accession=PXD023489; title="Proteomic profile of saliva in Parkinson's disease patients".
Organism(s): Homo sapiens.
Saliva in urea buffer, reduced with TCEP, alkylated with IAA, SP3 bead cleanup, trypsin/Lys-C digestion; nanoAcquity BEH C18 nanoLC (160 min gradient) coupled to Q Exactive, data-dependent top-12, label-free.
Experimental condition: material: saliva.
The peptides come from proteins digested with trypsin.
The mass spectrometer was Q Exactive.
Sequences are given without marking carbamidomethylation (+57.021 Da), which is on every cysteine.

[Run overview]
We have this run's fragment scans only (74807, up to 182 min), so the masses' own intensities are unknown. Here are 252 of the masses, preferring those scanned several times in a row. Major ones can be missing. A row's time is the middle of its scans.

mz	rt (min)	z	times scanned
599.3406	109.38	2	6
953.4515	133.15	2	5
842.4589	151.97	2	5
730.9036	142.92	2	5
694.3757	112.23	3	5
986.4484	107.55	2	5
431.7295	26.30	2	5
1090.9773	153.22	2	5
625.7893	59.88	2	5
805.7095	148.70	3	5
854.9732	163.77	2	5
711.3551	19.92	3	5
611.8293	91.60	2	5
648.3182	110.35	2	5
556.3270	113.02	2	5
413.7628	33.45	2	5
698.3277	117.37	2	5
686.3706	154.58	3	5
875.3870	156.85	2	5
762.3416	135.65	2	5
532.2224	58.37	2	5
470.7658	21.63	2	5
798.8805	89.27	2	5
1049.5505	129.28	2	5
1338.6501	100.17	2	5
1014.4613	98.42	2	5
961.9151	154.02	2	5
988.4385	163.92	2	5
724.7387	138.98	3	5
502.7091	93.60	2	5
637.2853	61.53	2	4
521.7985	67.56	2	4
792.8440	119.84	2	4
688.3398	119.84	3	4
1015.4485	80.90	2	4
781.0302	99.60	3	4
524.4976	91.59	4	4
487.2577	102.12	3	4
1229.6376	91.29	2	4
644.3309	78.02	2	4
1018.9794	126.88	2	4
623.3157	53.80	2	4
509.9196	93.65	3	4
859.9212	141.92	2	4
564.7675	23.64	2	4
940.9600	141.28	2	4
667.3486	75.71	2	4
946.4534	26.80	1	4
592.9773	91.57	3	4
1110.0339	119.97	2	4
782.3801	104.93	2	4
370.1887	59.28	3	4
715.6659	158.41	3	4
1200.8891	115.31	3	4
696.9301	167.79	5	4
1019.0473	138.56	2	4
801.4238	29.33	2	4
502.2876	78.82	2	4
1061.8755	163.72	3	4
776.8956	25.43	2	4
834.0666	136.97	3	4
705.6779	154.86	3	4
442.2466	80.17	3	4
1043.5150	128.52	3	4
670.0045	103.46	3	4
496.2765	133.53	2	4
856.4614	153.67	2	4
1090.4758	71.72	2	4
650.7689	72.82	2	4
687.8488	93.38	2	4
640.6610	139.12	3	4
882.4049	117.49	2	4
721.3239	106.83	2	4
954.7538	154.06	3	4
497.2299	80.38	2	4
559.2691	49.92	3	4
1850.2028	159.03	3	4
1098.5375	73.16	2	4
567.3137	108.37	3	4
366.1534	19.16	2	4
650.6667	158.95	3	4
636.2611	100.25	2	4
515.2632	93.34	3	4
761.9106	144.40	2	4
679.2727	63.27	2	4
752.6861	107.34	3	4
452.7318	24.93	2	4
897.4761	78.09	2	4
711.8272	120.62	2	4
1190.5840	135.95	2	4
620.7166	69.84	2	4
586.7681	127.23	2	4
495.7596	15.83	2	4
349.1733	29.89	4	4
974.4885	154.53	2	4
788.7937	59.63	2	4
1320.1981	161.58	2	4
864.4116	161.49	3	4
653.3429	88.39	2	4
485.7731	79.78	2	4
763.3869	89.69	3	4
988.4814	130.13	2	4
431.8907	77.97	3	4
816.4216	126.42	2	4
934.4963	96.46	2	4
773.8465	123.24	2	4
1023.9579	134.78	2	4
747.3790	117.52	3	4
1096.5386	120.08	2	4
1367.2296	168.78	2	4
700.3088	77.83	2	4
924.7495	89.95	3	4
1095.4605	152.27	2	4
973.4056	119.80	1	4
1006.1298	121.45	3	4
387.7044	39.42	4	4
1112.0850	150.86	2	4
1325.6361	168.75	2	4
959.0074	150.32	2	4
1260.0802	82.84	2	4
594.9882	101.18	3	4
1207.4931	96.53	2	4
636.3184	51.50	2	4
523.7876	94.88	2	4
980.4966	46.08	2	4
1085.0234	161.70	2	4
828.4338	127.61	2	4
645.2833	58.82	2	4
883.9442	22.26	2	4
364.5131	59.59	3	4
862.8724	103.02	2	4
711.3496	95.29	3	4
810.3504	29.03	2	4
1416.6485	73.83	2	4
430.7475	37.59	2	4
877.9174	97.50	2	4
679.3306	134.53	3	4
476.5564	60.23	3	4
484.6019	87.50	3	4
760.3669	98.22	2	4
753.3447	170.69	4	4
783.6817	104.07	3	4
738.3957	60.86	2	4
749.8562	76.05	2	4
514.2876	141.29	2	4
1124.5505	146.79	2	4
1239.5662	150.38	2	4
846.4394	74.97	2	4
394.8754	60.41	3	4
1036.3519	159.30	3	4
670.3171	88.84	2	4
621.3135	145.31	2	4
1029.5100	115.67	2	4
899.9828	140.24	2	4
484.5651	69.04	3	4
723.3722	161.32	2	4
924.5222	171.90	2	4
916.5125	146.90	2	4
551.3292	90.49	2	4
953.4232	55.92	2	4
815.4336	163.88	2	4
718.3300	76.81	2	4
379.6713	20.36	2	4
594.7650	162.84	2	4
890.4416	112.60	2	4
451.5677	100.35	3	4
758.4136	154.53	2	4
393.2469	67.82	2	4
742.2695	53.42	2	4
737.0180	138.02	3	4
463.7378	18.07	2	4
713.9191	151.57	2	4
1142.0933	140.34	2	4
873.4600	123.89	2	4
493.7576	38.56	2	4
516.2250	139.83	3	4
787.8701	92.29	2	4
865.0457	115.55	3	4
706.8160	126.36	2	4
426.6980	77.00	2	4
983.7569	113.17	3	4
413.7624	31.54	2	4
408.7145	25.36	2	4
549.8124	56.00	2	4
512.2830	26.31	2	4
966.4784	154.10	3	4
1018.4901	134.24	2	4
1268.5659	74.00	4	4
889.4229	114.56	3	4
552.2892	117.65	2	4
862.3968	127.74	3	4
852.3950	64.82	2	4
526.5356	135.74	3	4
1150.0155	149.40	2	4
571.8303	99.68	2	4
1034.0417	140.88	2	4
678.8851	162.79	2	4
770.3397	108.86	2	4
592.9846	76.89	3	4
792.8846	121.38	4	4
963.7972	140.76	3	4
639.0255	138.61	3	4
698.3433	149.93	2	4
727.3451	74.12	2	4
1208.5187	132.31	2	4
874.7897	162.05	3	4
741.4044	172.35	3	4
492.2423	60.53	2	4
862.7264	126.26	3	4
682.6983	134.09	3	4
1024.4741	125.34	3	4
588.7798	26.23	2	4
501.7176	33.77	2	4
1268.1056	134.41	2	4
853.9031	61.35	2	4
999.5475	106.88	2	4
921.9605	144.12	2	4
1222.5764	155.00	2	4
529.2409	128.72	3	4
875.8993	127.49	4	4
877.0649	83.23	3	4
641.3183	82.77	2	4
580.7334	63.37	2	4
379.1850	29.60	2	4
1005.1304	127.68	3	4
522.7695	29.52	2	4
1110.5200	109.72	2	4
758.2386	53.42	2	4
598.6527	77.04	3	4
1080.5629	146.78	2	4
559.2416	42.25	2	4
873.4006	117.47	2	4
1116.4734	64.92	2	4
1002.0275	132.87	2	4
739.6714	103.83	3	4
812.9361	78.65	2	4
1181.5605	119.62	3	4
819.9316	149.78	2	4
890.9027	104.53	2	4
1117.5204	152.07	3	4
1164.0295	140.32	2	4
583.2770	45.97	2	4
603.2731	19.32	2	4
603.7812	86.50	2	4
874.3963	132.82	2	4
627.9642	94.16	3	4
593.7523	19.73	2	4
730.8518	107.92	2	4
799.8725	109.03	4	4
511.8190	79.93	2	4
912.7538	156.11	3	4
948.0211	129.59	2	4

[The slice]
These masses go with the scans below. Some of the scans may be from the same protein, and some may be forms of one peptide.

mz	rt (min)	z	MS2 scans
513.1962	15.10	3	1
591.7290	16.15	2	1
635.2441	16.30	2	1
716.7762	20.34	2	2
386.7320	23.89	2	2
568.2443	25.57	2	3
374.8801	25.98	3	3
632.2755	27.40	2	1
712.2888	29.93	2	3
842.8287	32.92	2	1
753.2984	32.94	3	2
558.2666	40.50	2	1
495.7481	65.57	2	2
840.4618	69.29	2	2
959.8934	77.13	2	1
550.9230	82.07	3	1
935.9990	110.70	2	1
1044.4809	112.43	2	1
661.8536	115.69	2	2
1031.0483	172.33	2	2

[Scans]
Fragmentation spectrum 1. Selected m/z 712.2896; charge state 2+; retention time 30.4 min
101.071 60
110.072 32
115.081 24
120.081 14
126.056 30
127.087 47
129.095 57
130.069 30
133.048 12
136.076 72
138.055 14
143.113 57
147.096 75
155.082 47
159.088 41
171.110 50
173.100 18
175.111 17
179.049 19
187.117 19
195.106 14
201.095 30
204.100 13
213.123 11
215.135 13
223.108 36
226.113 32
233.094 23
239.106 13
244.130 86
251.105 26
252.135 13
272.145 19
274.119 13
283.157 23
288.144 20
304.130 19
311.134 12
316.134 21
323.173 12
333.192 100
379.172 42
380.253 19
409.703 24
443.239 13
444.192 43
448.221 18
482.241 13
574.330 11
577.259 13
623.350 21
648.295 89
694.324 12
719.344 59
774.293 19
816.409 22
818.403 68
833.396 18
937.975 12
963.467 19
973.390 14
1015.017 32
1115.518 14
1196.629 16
What it could be:
1. YSAEAQAMQHQC | 55%
What each peak is: Imm-Y at 136.076, Imm-Q at 101.071, a2 at 223.108, Imm-H at 110.072, b2 at 251.105, b2-H2O at 233.094, y6 at 774.293, b3-H2O at 304.130, y1 at 179.049, y8 at 973.390

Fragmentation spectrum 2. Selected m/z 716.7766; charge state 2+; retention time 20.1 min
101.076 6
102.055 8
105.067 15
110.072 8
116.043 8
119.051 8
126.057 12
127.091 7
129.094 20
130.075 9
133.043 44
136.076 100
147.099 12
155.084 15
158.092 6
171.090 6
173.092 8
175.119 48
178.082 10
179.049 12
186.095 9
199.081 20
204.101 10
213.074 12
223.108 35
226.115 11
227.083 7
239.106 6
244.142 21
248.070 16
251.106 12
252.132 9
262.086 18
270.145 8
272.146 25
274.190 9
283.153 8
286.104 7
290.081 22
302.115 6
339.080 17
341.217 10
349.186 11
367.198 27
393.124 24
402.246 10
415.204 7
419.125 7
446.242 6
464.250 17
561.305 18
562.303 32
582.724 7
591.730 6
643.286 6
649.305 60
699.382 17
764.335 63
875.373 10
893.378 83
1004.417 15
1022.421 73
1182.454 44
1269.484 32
What it could be:
1. YSCEEDSCQVR | 99%
What each peak is: Imm-Y at 136.076, y7 at 893.378, y8 at 1022.421, y6 at 764.335, y5 at 649.305, y1 at 175.119, y9 at 1182.454, Imm-C(cam) at 133.043, a2 at 223.108, y10 at 1269.484, b3-H2O at 393.124, int(CE) at 290.081, int(CE-CO) at 262.086, int(SC) at 248.070, y8-H2O at 1004.417, b2 at 251.106, y7-H2O at 875.373, y3 at 402.246, y2 at 274.190, Imm-E at 102.055, y9-H2O++ at 582.724, int(CEE) at 419.125, y9++ at 591.730, y1-NH3 at 158.092

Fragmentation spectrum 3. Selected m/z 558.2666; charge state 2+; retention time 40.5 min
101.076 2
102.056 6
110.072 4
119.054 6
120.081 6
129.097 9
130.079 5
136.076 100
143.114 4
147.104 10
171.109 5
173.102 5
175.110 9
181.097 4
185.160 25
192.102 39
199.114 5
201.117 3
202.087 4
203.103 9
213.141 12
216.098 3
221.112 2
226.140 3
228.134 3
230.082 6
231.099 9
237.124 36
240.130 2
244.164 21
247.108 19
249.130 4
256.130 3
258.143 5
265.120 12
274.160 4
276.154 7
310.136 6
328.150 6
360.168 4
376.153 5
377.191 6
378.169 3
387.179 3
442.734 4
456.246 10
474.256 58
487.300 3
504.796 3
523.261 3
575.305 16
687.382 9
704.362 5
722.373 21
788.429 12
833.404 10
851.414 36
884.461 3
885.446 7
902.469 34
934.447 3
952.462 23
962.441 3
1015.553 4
What it could be:
1. YTEFTPTEK | 99%
What each peak is: Imm-Y at 136.076, y4 at 474.256, y7 at 851.414, a2 at 237.124, y8 at 952.462, y6 at 722.373, b2-H2O at 247.108, y5 at 575.305, b2 at 265.120, y4-H2O at 456.246, y7-H2O at 833.404, int(TE) at 231.099, int(TE-CO) at 203.103, y2 at 276.154, Imm-E at 102.056, Imm-F at 120.081, int(PTE) at 328.150, y2-H2O at 258.143, b3-H2O at 376.153, y6-H2O at 704.362, y8-H2O at 934.447, int(TEF) at 378.169

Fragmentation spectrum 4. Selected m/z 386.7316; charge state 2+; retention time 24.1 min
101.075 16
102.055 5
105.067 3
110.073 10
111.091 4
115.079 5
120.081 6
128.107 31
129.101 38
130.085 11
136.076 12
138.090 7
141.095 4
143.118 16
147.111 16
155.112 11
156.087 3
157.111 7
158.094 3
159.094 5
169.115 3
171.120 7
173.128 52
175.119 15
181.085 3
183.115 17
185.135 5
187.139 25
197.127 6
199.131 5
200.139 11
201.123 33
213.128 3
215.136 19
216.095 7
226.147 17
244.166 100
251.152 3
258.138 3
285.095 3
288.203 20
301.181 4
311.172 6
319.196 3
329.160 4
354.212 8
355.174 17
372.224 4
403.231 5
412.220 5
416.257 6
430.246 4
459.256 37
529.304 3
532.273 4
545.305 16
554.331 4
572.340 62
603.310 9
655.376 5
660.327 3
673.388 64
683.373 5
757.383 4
What it could be:
1. VTLSQPK | 99%
What each peak is: y2 at 244.166, y6 at 673.388, y5 at 572.340, a2 at 173.128, y1-H2O at 129.101, y4 at 459.256, b2 at 201.123, b2-H2O at 183.115, y1 at 147.111, y1-NH3 at 130.085, y3-H2O at 354.212, y6-H2O at 655.376, y5-H2O at 554.331, y3 at 372.224

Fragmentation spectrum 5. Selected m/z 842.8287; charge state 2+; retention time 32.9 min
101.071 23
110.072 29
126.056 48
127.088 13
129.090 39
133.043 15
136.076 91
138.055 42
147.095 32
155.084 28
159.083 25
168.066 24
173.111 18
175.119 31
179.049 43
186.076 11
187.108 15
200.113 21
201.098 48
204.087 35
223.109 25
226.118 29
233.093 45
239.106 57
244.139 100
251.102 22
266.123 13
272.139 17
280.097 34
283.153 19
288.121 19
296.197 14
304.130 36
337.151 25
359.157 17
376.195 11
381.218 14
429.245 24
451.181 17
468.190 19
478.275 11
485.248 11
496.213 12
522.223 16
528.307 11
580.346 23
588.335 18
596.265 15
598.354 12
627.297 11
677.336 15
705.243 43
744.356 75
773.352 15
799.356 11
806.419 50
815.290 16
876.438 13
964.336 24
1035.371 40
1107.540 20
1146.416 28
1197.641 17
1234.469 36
What it could be:
1. YSAEAQAMQHQCTC | 99%
What each peak is: Imm-Y at 136.076, b2-H2O at 233.093, y5 at 705.243, y1 at 179.049, y8 at 1035.371, b3-H2O at 304.130, y10 at 1234.469, y2 at 280.097, Imm-H at 110.072, y9-NH3 at 1146.416, a2 at 223.109, y7 at 964.336, Imm-Q at 101.071, b2 at 251.102, b4 at 451.181, int(SAEA) at 359.157, y6-H2O at 815.290, b5 at 522.223, Imm-C(cam) at 133.043

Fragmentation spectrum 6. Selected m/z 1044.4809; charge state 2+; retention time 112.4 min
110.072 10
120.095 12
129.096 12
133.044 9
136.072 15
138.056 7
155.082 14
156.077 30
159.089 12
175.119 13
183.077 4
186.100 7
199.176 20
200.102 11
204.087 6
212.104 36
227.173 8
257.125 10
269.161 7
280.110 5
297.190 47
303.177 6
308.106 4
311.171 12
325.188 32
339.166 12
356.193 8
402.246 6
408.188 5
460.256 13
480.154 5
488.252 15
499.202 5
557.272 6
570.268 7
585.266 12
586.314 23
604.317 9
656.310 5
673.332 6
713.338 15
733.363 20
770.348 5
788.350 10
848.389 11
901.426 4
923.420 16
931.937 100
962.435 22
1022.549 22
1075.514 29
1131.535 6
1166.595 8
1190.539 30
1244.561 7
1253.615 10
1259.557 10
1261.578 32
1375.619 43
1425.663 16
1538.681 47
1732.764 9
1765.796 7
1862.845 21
What it could be:
1. QAGVCFGDSGSPLVCNGLIH | 99%
What each peak is: b14 at 1375.619, y1 at 156.077, y9 at 1022.549, y14 at 1425.663, y6 at 713.338, b4-NH3 at 339.166, b2 at 200.102, Imm-H at 110.072, b13-NH3 at 1259.557, y12 at 1253.615, b3 at 257.125, Imm-C(cam) at 133.044, y16 at 1732.764, y11 at 1166.595, b4 at 356.193, y2 at 269.161, b5-NH3 at 499.202, int(CFGD) at 480.154, b2-NH3 at 183.077

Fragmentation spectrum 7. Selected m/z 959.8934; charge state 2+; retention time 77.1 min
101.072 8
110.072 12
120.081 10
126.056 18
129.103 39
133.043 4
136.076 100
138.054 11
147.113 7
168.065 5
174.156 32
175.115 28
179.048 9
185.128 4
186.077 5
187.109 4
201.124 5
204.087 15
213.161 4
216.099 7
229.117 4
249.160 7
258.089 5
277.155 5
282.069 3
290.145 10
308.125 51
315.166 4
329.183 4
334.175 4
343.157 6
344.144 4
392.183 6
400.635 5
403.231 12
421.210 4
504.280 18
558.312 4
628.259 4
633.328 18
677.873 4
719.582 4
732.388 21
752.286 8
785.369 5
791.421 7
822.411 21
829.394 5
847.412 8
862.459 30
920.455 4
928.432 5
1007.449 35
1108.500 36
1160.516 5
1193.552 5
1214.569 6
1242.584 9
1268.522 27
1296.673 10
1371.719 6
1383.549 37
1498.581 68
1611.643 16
What it could be:
1. SGYLDDCTCDVETIDR | 99%
What each peak is: Imm-Y at 136.076, y12 at 1498.581, b3 at 308.125, y11 at 1383.549, y9 at 1108.500, y8 at 1007.449, y10 at 1268.522, y6 at 732.388, y5 at 633.328, y4 at 504.280, y13 at 1611.643, y3 at 403.231, y2 at 290.145, y7 at 847.412, int(YL-CO) at 249.160, int(YLD) at 392.183, y7-H2O at 829.394, int(LD-CO) at 201.124, int(YL) at 277.155, int(LD) at 229.117, b4 at 421.210, int(LDD) at 344.144, int(GYL) at 334.175, Imm-C(cam) at 133.043

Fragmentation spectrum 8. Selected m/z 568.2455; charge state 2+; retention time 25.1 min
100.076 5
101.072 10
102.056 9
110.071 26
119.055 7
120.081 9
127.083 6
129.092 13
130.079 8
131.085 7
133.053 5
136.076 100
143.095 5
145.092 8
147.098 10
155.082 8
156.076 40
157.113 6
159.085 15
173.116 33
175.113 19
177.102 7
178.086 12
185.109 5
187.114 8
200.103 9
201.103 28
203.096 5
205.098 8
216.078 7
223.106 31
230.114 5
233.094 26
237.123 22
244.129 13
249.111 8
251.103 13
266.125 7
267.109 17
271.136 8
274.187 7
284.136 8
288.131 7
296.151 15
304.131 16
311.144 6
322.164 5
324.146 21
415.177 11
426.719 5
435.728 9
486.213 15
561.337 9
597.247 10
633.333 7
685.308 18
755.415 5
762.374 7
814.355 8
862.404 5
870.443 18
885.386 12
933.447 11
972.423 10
Compared with scan 5, the neutral mass is about 549.17 Da lighter. The peaks in common include scan 5's b2. Shifted by that mass: scan 5's y5 to 156.076 (y1 here), y7 to 415.177 (y3 here), y8 to 486.213 (y4 here), y10 to 685.308 (y6 here).
What it could be:
1. YSAEAQAMQH | 99%
What each peak is: Imm-Y at 136.076, y1 at 156.076, a2 at 223.106, b2-H2O at 233.094, Imm-H at 110.071, y6 at 685.308, y2-NH3 at 267.109, b3-H2O at 304.131, y4 at 486.213, b2 at 251.103, y8 at 885.386, y3 at 415.177, Imm-Q at 101.072, y9 at 972.423, y5-NH3 at 597.247, Imm-E at 102.056, int(AQ) at 200.103, y7 at 814.355, y2 at 284.136, y2-H2O at 266.125

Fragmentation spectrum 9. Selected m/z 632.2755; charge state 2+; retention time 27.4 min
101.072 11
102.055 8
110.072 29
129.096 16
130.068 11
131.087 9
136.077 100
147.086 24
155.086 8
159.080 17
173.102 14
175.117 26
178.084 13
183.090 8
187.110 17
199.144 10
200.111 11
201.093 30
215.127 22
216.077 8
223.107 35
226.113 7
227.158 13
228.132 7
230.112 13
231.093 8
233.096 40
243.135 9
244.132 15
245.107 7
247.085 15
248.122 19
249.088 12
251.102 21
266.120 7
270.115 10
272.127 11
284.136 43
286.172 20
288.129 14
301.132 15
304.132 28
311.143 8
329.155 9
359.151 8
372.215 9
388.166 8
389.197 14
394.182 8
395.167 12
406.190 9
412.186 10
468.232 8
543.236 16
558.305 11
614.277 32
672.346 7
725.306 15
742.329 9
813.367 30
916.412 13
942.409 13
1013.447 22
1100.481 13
Relative to scan 8, this peptide measures about 128.06 Da heavier. Shared peaks include scan 8's b2. Moved by the same mass: that scan's y1 to 284.136 (y2 here), y3 to 543.236 (y4 here), y4 to 614.277 (y5 here), y6 to 813.367 (y7 here), y7 to 942.409 (y8 here).
What it could be:
1. YSAEAQAMQHQ | 99%
What each peak is: Imm-Y at 136.077, y2 at 284.136, a2 at 223.107, y5 at 614.277, y7 at 813.367, Imm-H at 110.072, b3-H2O at 304.132, y9 at 1013.447, b2 at 251.102, y4 at 543.236, y6-NH3 at 725.306, y8 at 942.409, y10 at 1100.481, y3-NH3 at 395.167, Imm-Q at 101.072, y6 at 742.329, Imm-E at 102.055, y3-H2O at 394.182

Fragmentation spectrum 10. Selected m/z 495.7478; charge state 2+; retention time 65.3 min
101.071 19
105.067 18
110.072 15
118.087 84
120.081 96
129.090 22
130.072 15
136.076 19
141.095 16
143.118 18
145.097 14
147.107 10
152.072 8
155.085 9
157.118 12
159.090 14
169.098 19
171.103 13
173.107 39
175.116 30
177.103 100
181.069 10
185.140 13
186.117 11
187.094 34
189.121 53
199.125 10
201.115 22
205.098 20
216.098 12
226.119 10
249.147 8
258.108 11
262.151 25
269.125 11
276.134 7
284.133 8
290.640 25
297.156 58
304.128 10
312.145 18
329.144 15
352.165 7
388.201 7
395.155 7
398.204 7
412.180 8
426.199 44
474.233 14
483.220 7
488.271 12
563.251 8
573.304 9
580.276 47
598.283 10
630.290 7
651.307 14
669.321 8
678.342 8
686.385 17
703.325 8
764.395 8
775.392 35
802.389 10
What it could be:
1. GFPAQEATAV | 90%
What each peak is: a2 at 177.103, Imm-F at 120.081, y1 at 118.087, int(PAQ) at 297.156, y2 at 189.121, int(PAQE) at 426.199, b2 at 205.098, Imm-Q at 101.071, int(AQE) at 329.144, b8 at 802.389, int(PAQEAT) at 598.283, b6 at 630.290

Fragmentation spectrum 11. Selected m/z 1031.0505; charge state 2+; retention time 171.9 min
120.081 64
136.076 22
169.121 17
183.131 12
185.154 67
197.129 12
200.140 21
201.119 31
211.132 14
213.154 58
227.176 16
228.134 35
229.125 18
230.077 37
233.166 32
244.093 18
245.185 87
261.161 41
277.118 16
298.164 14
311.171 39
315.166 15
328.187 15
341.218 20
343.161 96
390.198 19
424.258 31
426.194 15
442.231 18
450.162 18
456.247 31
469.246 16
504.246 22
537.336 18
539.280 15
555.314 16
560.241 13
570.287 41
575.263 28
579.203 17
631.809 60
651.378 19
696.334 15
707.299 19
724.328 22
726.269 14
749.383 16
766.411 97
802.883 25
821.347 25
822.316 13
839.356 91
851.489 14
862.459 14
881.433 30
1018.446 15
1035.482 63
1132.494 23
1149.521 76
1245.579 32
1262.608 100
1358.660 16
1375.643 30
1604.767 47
What it could be:
1. IFENGYDPVNLLNDIVIL | 99%
What each peak is: b11 at 1262.608, int(LND) at 343.161, b7 at 839.356, y2 at 245.185, b10 at 1149.521, Imm-F at 120.081, b9 at 1035.482, b14 at 1604.767, b2 at 261.161, int(PVN) at 311.171, int(ND) at 230.077, int(NL) at 228.134, a2 at 233.166, b11-NH3 at 1245.579, int(PVNL) at 424.258, int(LLND) at 456.247, b7-H2O at 821.347, b10-NH3 at 1132.494, b6 at 724.328, b4 at 504.246, Imm-Y at 136.076, int(NL-CO) at 200.140, int(NLL) at 341.218, b6-NH3 at 707.299, b3 at 390.198, int(PVNLLN) at 651.378, int(NGYD) at 450.162, int(EN) at 244.093, int(PVNLL) at 537.336, int(NDIV) at 442.231, int(FE) at 277.118, y2-H2O at 227.176, b12-NH3 at 1358.660, int(DIV) at 328.187, a6 at 696.334, b9-NH3 at 1018.446, b7-NH3 at 822.316, int(PV) at 197.129

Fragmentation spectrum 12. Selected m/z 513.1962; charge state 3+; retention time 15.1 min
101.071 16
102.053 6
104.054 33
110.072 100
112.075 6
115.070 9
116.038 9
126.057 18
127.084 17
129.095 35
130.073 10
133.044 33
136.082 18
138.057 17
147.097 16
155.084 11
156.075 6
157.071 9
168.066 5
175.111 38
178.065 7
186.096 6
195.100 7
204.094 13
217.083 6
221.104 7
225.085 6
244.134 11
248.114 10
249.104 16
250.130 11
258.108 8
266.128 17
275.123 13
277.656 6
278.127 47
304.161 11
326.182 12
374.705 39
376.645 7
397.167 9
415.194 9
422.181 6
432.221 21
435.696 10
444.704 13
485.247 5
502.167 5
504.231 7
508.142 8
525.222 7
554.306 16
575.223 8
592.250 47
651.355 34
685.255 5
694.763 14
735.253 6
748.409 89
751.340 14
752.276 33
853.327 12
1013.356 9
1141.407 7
What it could be:
1. MQHQCTCCQER | 99%
What each peak is: Imm-H at 110.072, y4 at 592.250, Imm-C(cam) at 133.044, Imm-M at 104.054, y5 at 752.276, y3 at 432.221, Imm-Q at 101.071, y10-H2O++ at 694.763, y6 at 853.327, y2 at 304.161, b3 at 397.167, y3-NH3 at 415.194, y7 at 1013.356, y4-NH3 at 575.223, y5++ at 376.645, y8 at 1141.407, b4 at 525.222, y5-NH3 at 735.253, b5 at 685.255

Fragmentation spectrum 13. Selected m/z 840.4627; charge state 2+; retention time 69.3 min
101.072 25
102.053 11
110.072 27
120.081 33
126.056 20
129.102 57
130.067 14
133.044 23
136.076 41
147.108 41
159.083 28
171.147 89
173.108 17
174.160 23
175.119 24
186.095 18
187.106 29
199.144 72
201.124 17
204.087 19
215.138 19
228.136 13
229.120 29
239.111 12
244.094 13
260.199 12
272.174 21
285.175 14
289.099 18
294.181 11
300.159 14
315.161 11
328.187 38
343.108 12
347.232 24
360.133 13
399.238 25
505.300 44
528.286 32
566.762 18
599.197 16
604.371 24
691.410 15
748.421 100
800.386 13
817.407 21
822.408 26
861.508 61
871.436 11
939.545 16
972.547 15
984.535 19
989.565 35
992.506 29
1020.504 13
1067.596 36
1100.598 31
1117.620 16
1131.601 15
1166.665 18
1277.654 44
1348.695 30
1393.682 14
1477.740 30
What it could be:
1. TINANVQVAQLPAQGR | 70%
What each peak is: y10 at 1067.596, y5 at 528.286, Imm-Q at 101.072, y1 at 175.119, b2 at 215.138, y11 at 1166.665, y9 at 939.545

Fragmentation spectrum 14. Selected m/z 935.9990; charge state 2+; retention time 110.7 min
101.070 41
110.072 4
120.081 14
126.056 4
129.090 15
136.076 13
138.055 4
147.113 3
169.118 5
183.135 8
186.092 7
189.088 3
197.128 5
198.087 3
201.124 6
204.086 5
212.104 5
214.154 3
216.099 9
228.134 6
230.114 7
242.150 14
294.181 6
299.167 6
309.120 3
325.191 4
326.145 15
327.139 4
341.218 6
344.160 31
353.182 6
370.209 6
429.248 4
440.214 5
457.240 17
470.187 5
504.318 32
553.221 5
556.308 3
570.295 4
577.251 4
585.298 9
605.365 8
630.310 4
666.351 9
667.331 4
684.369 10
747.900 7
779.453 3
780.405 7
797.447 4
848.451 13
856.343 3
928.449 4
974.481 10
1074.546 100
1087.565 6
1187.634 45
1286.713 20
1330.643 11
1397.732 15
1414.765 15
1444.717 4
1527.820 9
What it could be:
1. NTQIQVLPEGGETPIFK | 99%
What each peak is: y10 at 1074.546, y11 at 1187.634, Imm-Q at 101.070, y4 at 504.318, b3 at 344.160, y12 at 1286.713, b4 at 457.240, b3-H2O at 326.145, y13-NH3 at 1397.732, y13 at 1414.765, int(QI) at 242.150, Imm-F at 120.081, y8 at 848.451, b6 at 684.369, b2 at 216.099, b5 at 585.298, b6-H2O at 666.351, y5 at 605.365, int(TQ) at 230.114, int(QV) at 228.134, int(QIQ) at 370.209, y2 at 294.181, int(IQV) at 341.218, int(PEGGE) at 470.187, b4-NH3 at 440.214, int(TQ-H2O) at 212.104, b7 at 797.447, a4 at 429.248, b2-H2O at 198.087, y1 at 147.113, int(QI-CO) at 214.154

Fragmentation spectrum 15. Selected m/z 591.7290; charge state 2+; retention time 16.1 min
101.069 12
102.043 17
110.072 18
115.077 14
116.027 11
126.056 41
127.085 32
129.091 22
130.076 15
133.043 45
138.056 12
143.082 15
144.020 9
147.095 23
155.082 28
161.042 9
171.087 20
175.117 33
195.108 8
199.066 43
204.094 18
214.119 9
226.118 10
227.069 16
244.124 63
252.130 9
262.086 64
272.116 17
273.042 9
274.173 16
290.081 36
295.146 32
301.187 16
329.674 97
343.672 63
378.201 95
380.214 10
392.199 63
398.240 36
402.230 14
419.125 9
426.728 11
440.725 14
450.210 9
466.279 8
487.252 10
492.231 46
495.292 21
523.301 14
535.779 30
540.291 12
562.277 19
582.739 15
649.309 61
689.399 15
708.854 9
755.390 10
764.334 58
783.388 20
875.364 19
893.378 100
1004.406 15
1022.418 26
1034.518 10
Relative to scan 2, this peptide measures about 250.10 Da lighter. Shared peaks include scan 2's y1, y5, y6, y7 and y8.
What it could be:
1. CEEDSCQVR | 99%
What each peak is: y7 at 893.378, a2 at 262.086, y5 at 649.309, y6 at 764.334, a1 at 133.043, b2 at 290.081, y1 at 175.117, y8 at 1022.418, y7-H2O at 875.364, y4 at 562.277, y8-H2O at 1004.406, b3 at 419.125

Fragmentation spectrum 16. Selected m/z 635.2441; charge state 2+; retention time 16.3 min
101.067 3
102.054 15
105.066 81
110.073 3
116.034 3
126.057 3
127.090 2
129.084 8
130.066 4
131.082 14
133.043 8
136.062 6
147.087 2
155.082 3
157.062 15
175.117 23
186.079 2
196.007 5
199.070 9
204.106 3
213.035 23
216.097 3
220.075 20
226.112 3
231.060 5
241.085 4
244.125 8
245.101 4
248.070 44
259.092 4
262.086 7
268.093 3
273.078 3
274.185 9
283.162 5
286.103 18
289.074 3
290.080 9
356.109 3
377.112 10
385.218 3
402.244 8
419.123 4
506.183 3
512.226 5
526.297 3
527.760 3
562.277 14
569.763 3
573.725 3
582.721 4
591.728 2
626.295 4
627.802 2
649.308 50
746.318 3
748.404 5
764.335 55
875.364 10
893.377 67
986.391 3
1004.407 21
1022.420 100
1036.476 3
Relative to scan 15, this peptide measures about 87.03 Da heavier. Shared peaks include that scan's y1, y4, y5, y6, y7 and y8. Shifted by that mass: that scan's b2 to 377.112 (b3 here).
What it could be:
1. SCEEDSCQVR | 99%
What each peak is: y8 at 1022.420, y7 at 893.377, y6 at 764.335, y5 at 649.308, b2 at 248.070, y1 at 175.117, y8-H2O at 1004.407, a2 at 220.075, Imm-E at 102.054, y4 at 562.277, y7-H2O at 875.364, b3 at 377.112, y2 at 274.185, int(CE) at 290.080, Imm-C(cam) at 133.043, y3 at 402.244, int(CE-CO) at 262.086, y9-H2O++ at 582.721, int(CEE) at 419.123, int(EE) at 259.092, y6-H2O at 746.318, y3-NH3 at 385.218, y9++ at 591.728

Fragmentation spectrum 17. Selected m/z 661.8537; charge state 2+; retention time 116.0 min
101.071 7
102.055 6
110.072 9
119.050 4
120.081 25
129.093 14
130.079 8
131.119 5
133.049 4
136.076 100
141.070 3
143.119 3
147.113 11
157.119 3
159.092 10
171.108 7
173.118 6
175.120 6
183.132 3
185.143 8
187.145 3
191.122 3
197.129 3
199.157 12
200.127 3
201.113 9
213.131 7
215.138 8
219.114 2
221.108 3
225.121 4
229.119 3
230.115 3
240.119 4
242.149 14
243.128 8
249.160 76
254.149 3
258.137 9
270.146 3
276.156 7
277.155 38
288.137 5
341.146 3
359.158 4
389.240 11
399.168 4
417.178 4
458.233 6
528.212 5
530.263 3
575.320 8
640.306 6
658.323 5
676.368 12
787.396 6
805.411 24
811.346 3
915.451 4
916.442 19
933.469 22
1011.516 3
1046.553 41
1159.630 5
What it could be:
1. YLLQETWLEK | 99%
What each peak is: Imm-Y at 136.076, a2 at 249.160, y8 at 1046.553, b2 at 277.155, y6 at 805.411, y7 at 933.469, int(LQ) at 242.149, y5 at 676.368, y3 at 389.240, y1 at 147.113, Imm-W at 159.092, y4 at 575.320, Imm-Q at 101.071, y2 at 276.156, Imm-E at 102.055, y6-H2O at 787.396, y7-H2O++ at 458.233, y9 at 1159.630, int(TW) at 288.137, int(ETW-H2O) at 399.168, y7-H2O at 915.451, int(QET) at 359.158, int(ETW) at 417.178, int(ETWL) at 530.263, int(QET-H2O) at 341.146

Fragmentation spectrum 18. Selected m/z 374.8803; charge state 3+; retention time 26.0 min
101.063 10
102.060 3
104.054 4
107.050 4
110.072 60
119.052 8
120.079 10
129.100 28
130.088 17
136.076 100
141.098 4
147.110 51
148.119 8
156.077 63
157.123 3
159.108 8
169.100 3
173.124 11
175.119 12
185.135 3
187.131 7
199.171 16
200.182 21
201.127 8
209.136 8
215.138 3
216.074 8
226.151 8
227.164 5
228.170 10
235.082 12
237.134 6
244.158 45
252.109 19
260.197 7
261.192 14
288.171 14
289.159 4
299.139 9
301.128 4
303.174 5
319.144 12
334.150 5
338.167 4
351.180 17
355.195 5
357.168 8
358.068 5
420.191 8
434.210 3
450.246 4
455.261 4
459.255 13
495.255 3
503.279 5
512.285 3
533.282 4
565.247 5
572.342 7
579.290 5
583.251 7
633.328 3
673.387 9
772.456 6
Compared with scan 4, the neutral mass is about 350.17 Da heavier. Recurring here: that scan's y4, y5 and y6.
What it could be:
1. VNHVTLSQPK | 99%
What each peak is: Imm-H at 110.072, b3 at 351.180, y1-NH3 at 130.088, y4 at 459.255, y6 at 673.387, y5 at 572.342, y7 at 772.456, y3-NH3 at 355.195, y9-H2O++ at 503.279, b3-NH3 at 334.150, b5-H2O at 533.282, y8++ at 455.261, b4 at 450.246, y9++ at 512.285

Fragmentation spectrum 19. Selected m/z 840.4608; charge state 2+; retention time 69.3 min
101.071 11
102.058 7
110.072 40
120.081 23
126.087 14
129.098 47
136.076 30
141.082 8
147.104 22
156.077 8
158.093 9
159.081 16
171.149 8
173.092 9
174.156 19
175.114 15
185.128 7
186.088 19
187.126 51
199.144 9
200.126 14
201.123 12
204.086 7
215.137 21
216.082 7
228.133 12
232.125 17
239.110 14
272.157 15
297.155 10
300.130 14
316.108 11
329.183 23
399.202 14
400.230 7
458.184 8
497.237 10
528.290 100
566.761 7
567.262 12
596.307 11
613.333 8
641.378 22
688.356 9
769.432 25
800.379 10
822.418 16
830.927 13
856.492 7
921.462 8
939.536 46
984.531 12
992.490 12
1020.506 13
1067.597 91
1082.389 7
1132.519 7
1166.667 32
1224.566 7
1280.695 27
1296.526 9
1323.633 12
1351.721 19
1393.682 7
What it could be:
1. TINANVQVAQLPAQGR | 99%
What each peak is: y5 at 528.290, y10 at 1067.597, y9 at 939.536, y11 at 1166.667, y12 at 1280.695, y7 at 769.432, b3 at 329.183, y6 at 641.378, b2 at 215.137, int(NANV) at 399.202, int(NAN) at 300.130, b6-NH3 at 596.307, Imm-Q at 101.071, int(PAQ) at 297.155, b5-NH3 at 497.237, y1-NH3 at 158.093, b6 at 613.333

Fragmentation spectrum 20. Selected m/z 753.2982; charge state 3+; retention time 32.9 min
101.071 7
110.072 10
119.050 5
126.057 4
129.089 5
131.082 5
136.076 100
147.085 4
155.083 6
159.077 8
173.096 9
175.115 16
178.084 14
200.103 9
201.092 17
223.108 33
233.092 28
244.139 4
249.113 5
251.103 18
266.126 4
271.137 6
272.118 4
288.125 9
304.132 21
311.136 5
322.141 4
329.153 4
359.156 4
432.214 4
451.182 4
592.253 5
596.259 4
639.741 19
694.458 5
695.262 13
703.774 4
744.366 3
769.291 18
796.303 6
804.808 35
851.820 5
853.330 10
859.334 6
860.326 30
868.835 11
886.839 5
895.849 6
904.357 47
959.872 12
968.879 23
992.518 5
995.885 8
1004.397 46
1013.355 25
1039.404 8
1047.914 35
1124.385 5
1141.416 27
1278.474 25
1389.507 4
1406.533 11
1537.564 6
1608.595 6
Against scan 5, this peptide measures about 573.23 Da heavier. Shared peaks include that scan's b2 and b4. Shifted by that mass: that scan's y2 to 853.330 (y6 here), y5 to 1278.474 (y9 here), y7 to 1537.564 (y11 here).
What it could be:
1. YSAEAQAMQHQCTCCQER | 99%
What each peak is: Imm-Y at 136.076, y14++ at 904.357, y16++ at 1004.397, y12++ at 804.808, y17++ at 1047.914, a2 at 223.108, y13-NH3++ at 860.326, b2-H2O at 233.092, y8 at 1141.416, y9 at 1278.474, y7 at 1013.355, y15++ at 968.879, b3-H2O at 304.132, y9++ at 639.741, b2 at 251.103, y11++ at 769.291, y10-NH3++ at 695.262, y15-H2O++ at 959.872, y10 at 1406.533, y13++ at 868.835, y6 at 853.330, Imm-H at 110.072, int(AQ) at 200.103, y16-NH3++ at 995.885, int(SA) at 159.077, y17-NH3++ at 1039.404, Imm-Q at 101.071, y11 at 1537.564, y12-NH3++ at 796.303, int(AQA) at 271.137, y14-NH3++ at 895.849, int(SA-CO) at 131.082, y4 at 592.253, y8-NH3 at 1124.385, int(SAEA) at 359.156, y3 at 432.214, int(QH) at 266.126, b3 at 322.141, y10++ at 703.774, y10-NH3 at 1389.507, b4 at 451.182

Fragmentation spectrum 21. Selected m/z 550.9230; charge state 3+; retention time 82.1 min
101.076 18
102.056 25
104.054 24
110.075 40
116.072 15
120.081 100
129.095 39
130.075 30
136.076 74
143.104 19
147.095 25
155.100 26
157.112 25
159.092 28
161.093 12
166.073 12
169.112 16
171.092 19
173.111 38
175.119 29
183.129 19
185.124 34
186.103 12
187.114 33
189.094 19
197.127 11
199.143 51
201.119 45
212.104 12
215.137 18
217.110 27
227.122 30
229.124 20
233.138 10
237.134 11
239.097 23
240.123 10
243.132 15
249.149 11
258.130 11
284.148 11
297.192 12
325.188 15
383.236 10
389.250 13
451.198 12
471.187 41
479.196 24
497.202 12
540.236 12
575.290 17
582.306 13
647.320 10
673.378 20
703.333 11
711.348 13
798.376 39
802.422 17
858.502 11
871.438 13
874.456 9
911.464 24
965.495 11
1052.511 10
What it could be:
1. MPESGPSYEFHLTR | 95%
What each peak is: Imm-F at 120.081, Imm-Y at 136.076, y2-NH3++ at 130.075, y1 at 175.119, Imm-E at 102.056, Imm-M at 104.054, y5 at 673.378, y6 at 802.422, y9++ at 575.290, y3 at 389.250, y12-NH3++ at 703.333, y7 at 965.495, y8 at 1052.511, y11++ at 647.320

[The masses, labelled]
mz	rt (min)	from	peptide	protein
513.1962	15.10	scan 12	MQHQCTCCQER	MUC5B
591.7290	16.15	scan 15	CEEDSCQVR	MUC5B
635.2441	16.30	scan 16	SCEEDSCQVR	MUC5B
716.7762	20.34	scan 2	YSCEEDSCQVR	MUC5B
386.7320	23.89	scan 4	VTLSQPK	B2M
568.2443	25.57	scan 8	YSAEAQAMQH	MUC5B
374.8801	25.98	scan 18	VNHVTLSQPK	B2M
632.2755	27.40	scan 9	YSAEAQAMQHQ	MUC5B
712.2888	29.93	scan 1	YSAEAQAMQHQC (uncertain)	MUC5B, if the peptide is right
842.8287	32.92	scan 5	YSAEAQAMQHQCTC	MUC5B
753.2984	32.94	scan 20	YSAEAQAMQHQCTCCQER	MUC5B
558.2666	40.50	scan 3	YTEFTPTEK	B2M
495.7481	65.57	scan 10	GFPAQEATAV	MUC5B
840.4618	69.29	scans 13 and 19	TINANVQVAQLPAQGR	ELANE
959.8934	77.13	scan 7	SGYLDDCTCDVETIDR	ERO1A
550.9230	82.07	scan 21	MPESGPSYEFHLTR	ERO1A
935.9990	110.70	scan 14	NTQIQVLPEGGETPIFK	SCIN
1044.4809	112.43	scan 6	QAGVCFGDSGSPLVCNGLIH	ELANE
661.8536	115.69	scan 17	YLLQETWLEK	ERO1A
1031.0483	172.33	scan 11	IFENGYDPVNLLNDIVIL	ELANE

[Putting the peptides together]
- Scans 2, 5, 8, 9, 10, 12, 15, 16 and 20: 9 peptides of Mucin-5B (MUC5B, Q9HC84). These scans cover residues 5651-5661, 5691-5708 and 5753-5762 of its 5762 residues. Scan 1 may belong here too.
- Scans 3, 4 and 18: 3 peptides of Beta-2-microglobulin (B2M, P61769). These scans cover residues 87-95 and 102-111 of its 119 residues.
- Scans 6, 11 and 19: 3 peptides of Neutrophil elastase (ELANE, P08246). These scans cover residues 104-121, 128-143 and 194-213 of its 267 residues. Scan 13 may belong here too.
- Scans 7, 17 and 21: 3 peptides of ERO1-like protein alpha (ERO1A, Q96HE7). These scans cover residues 40-55, 266-275 and 424-437 of its 468 residues.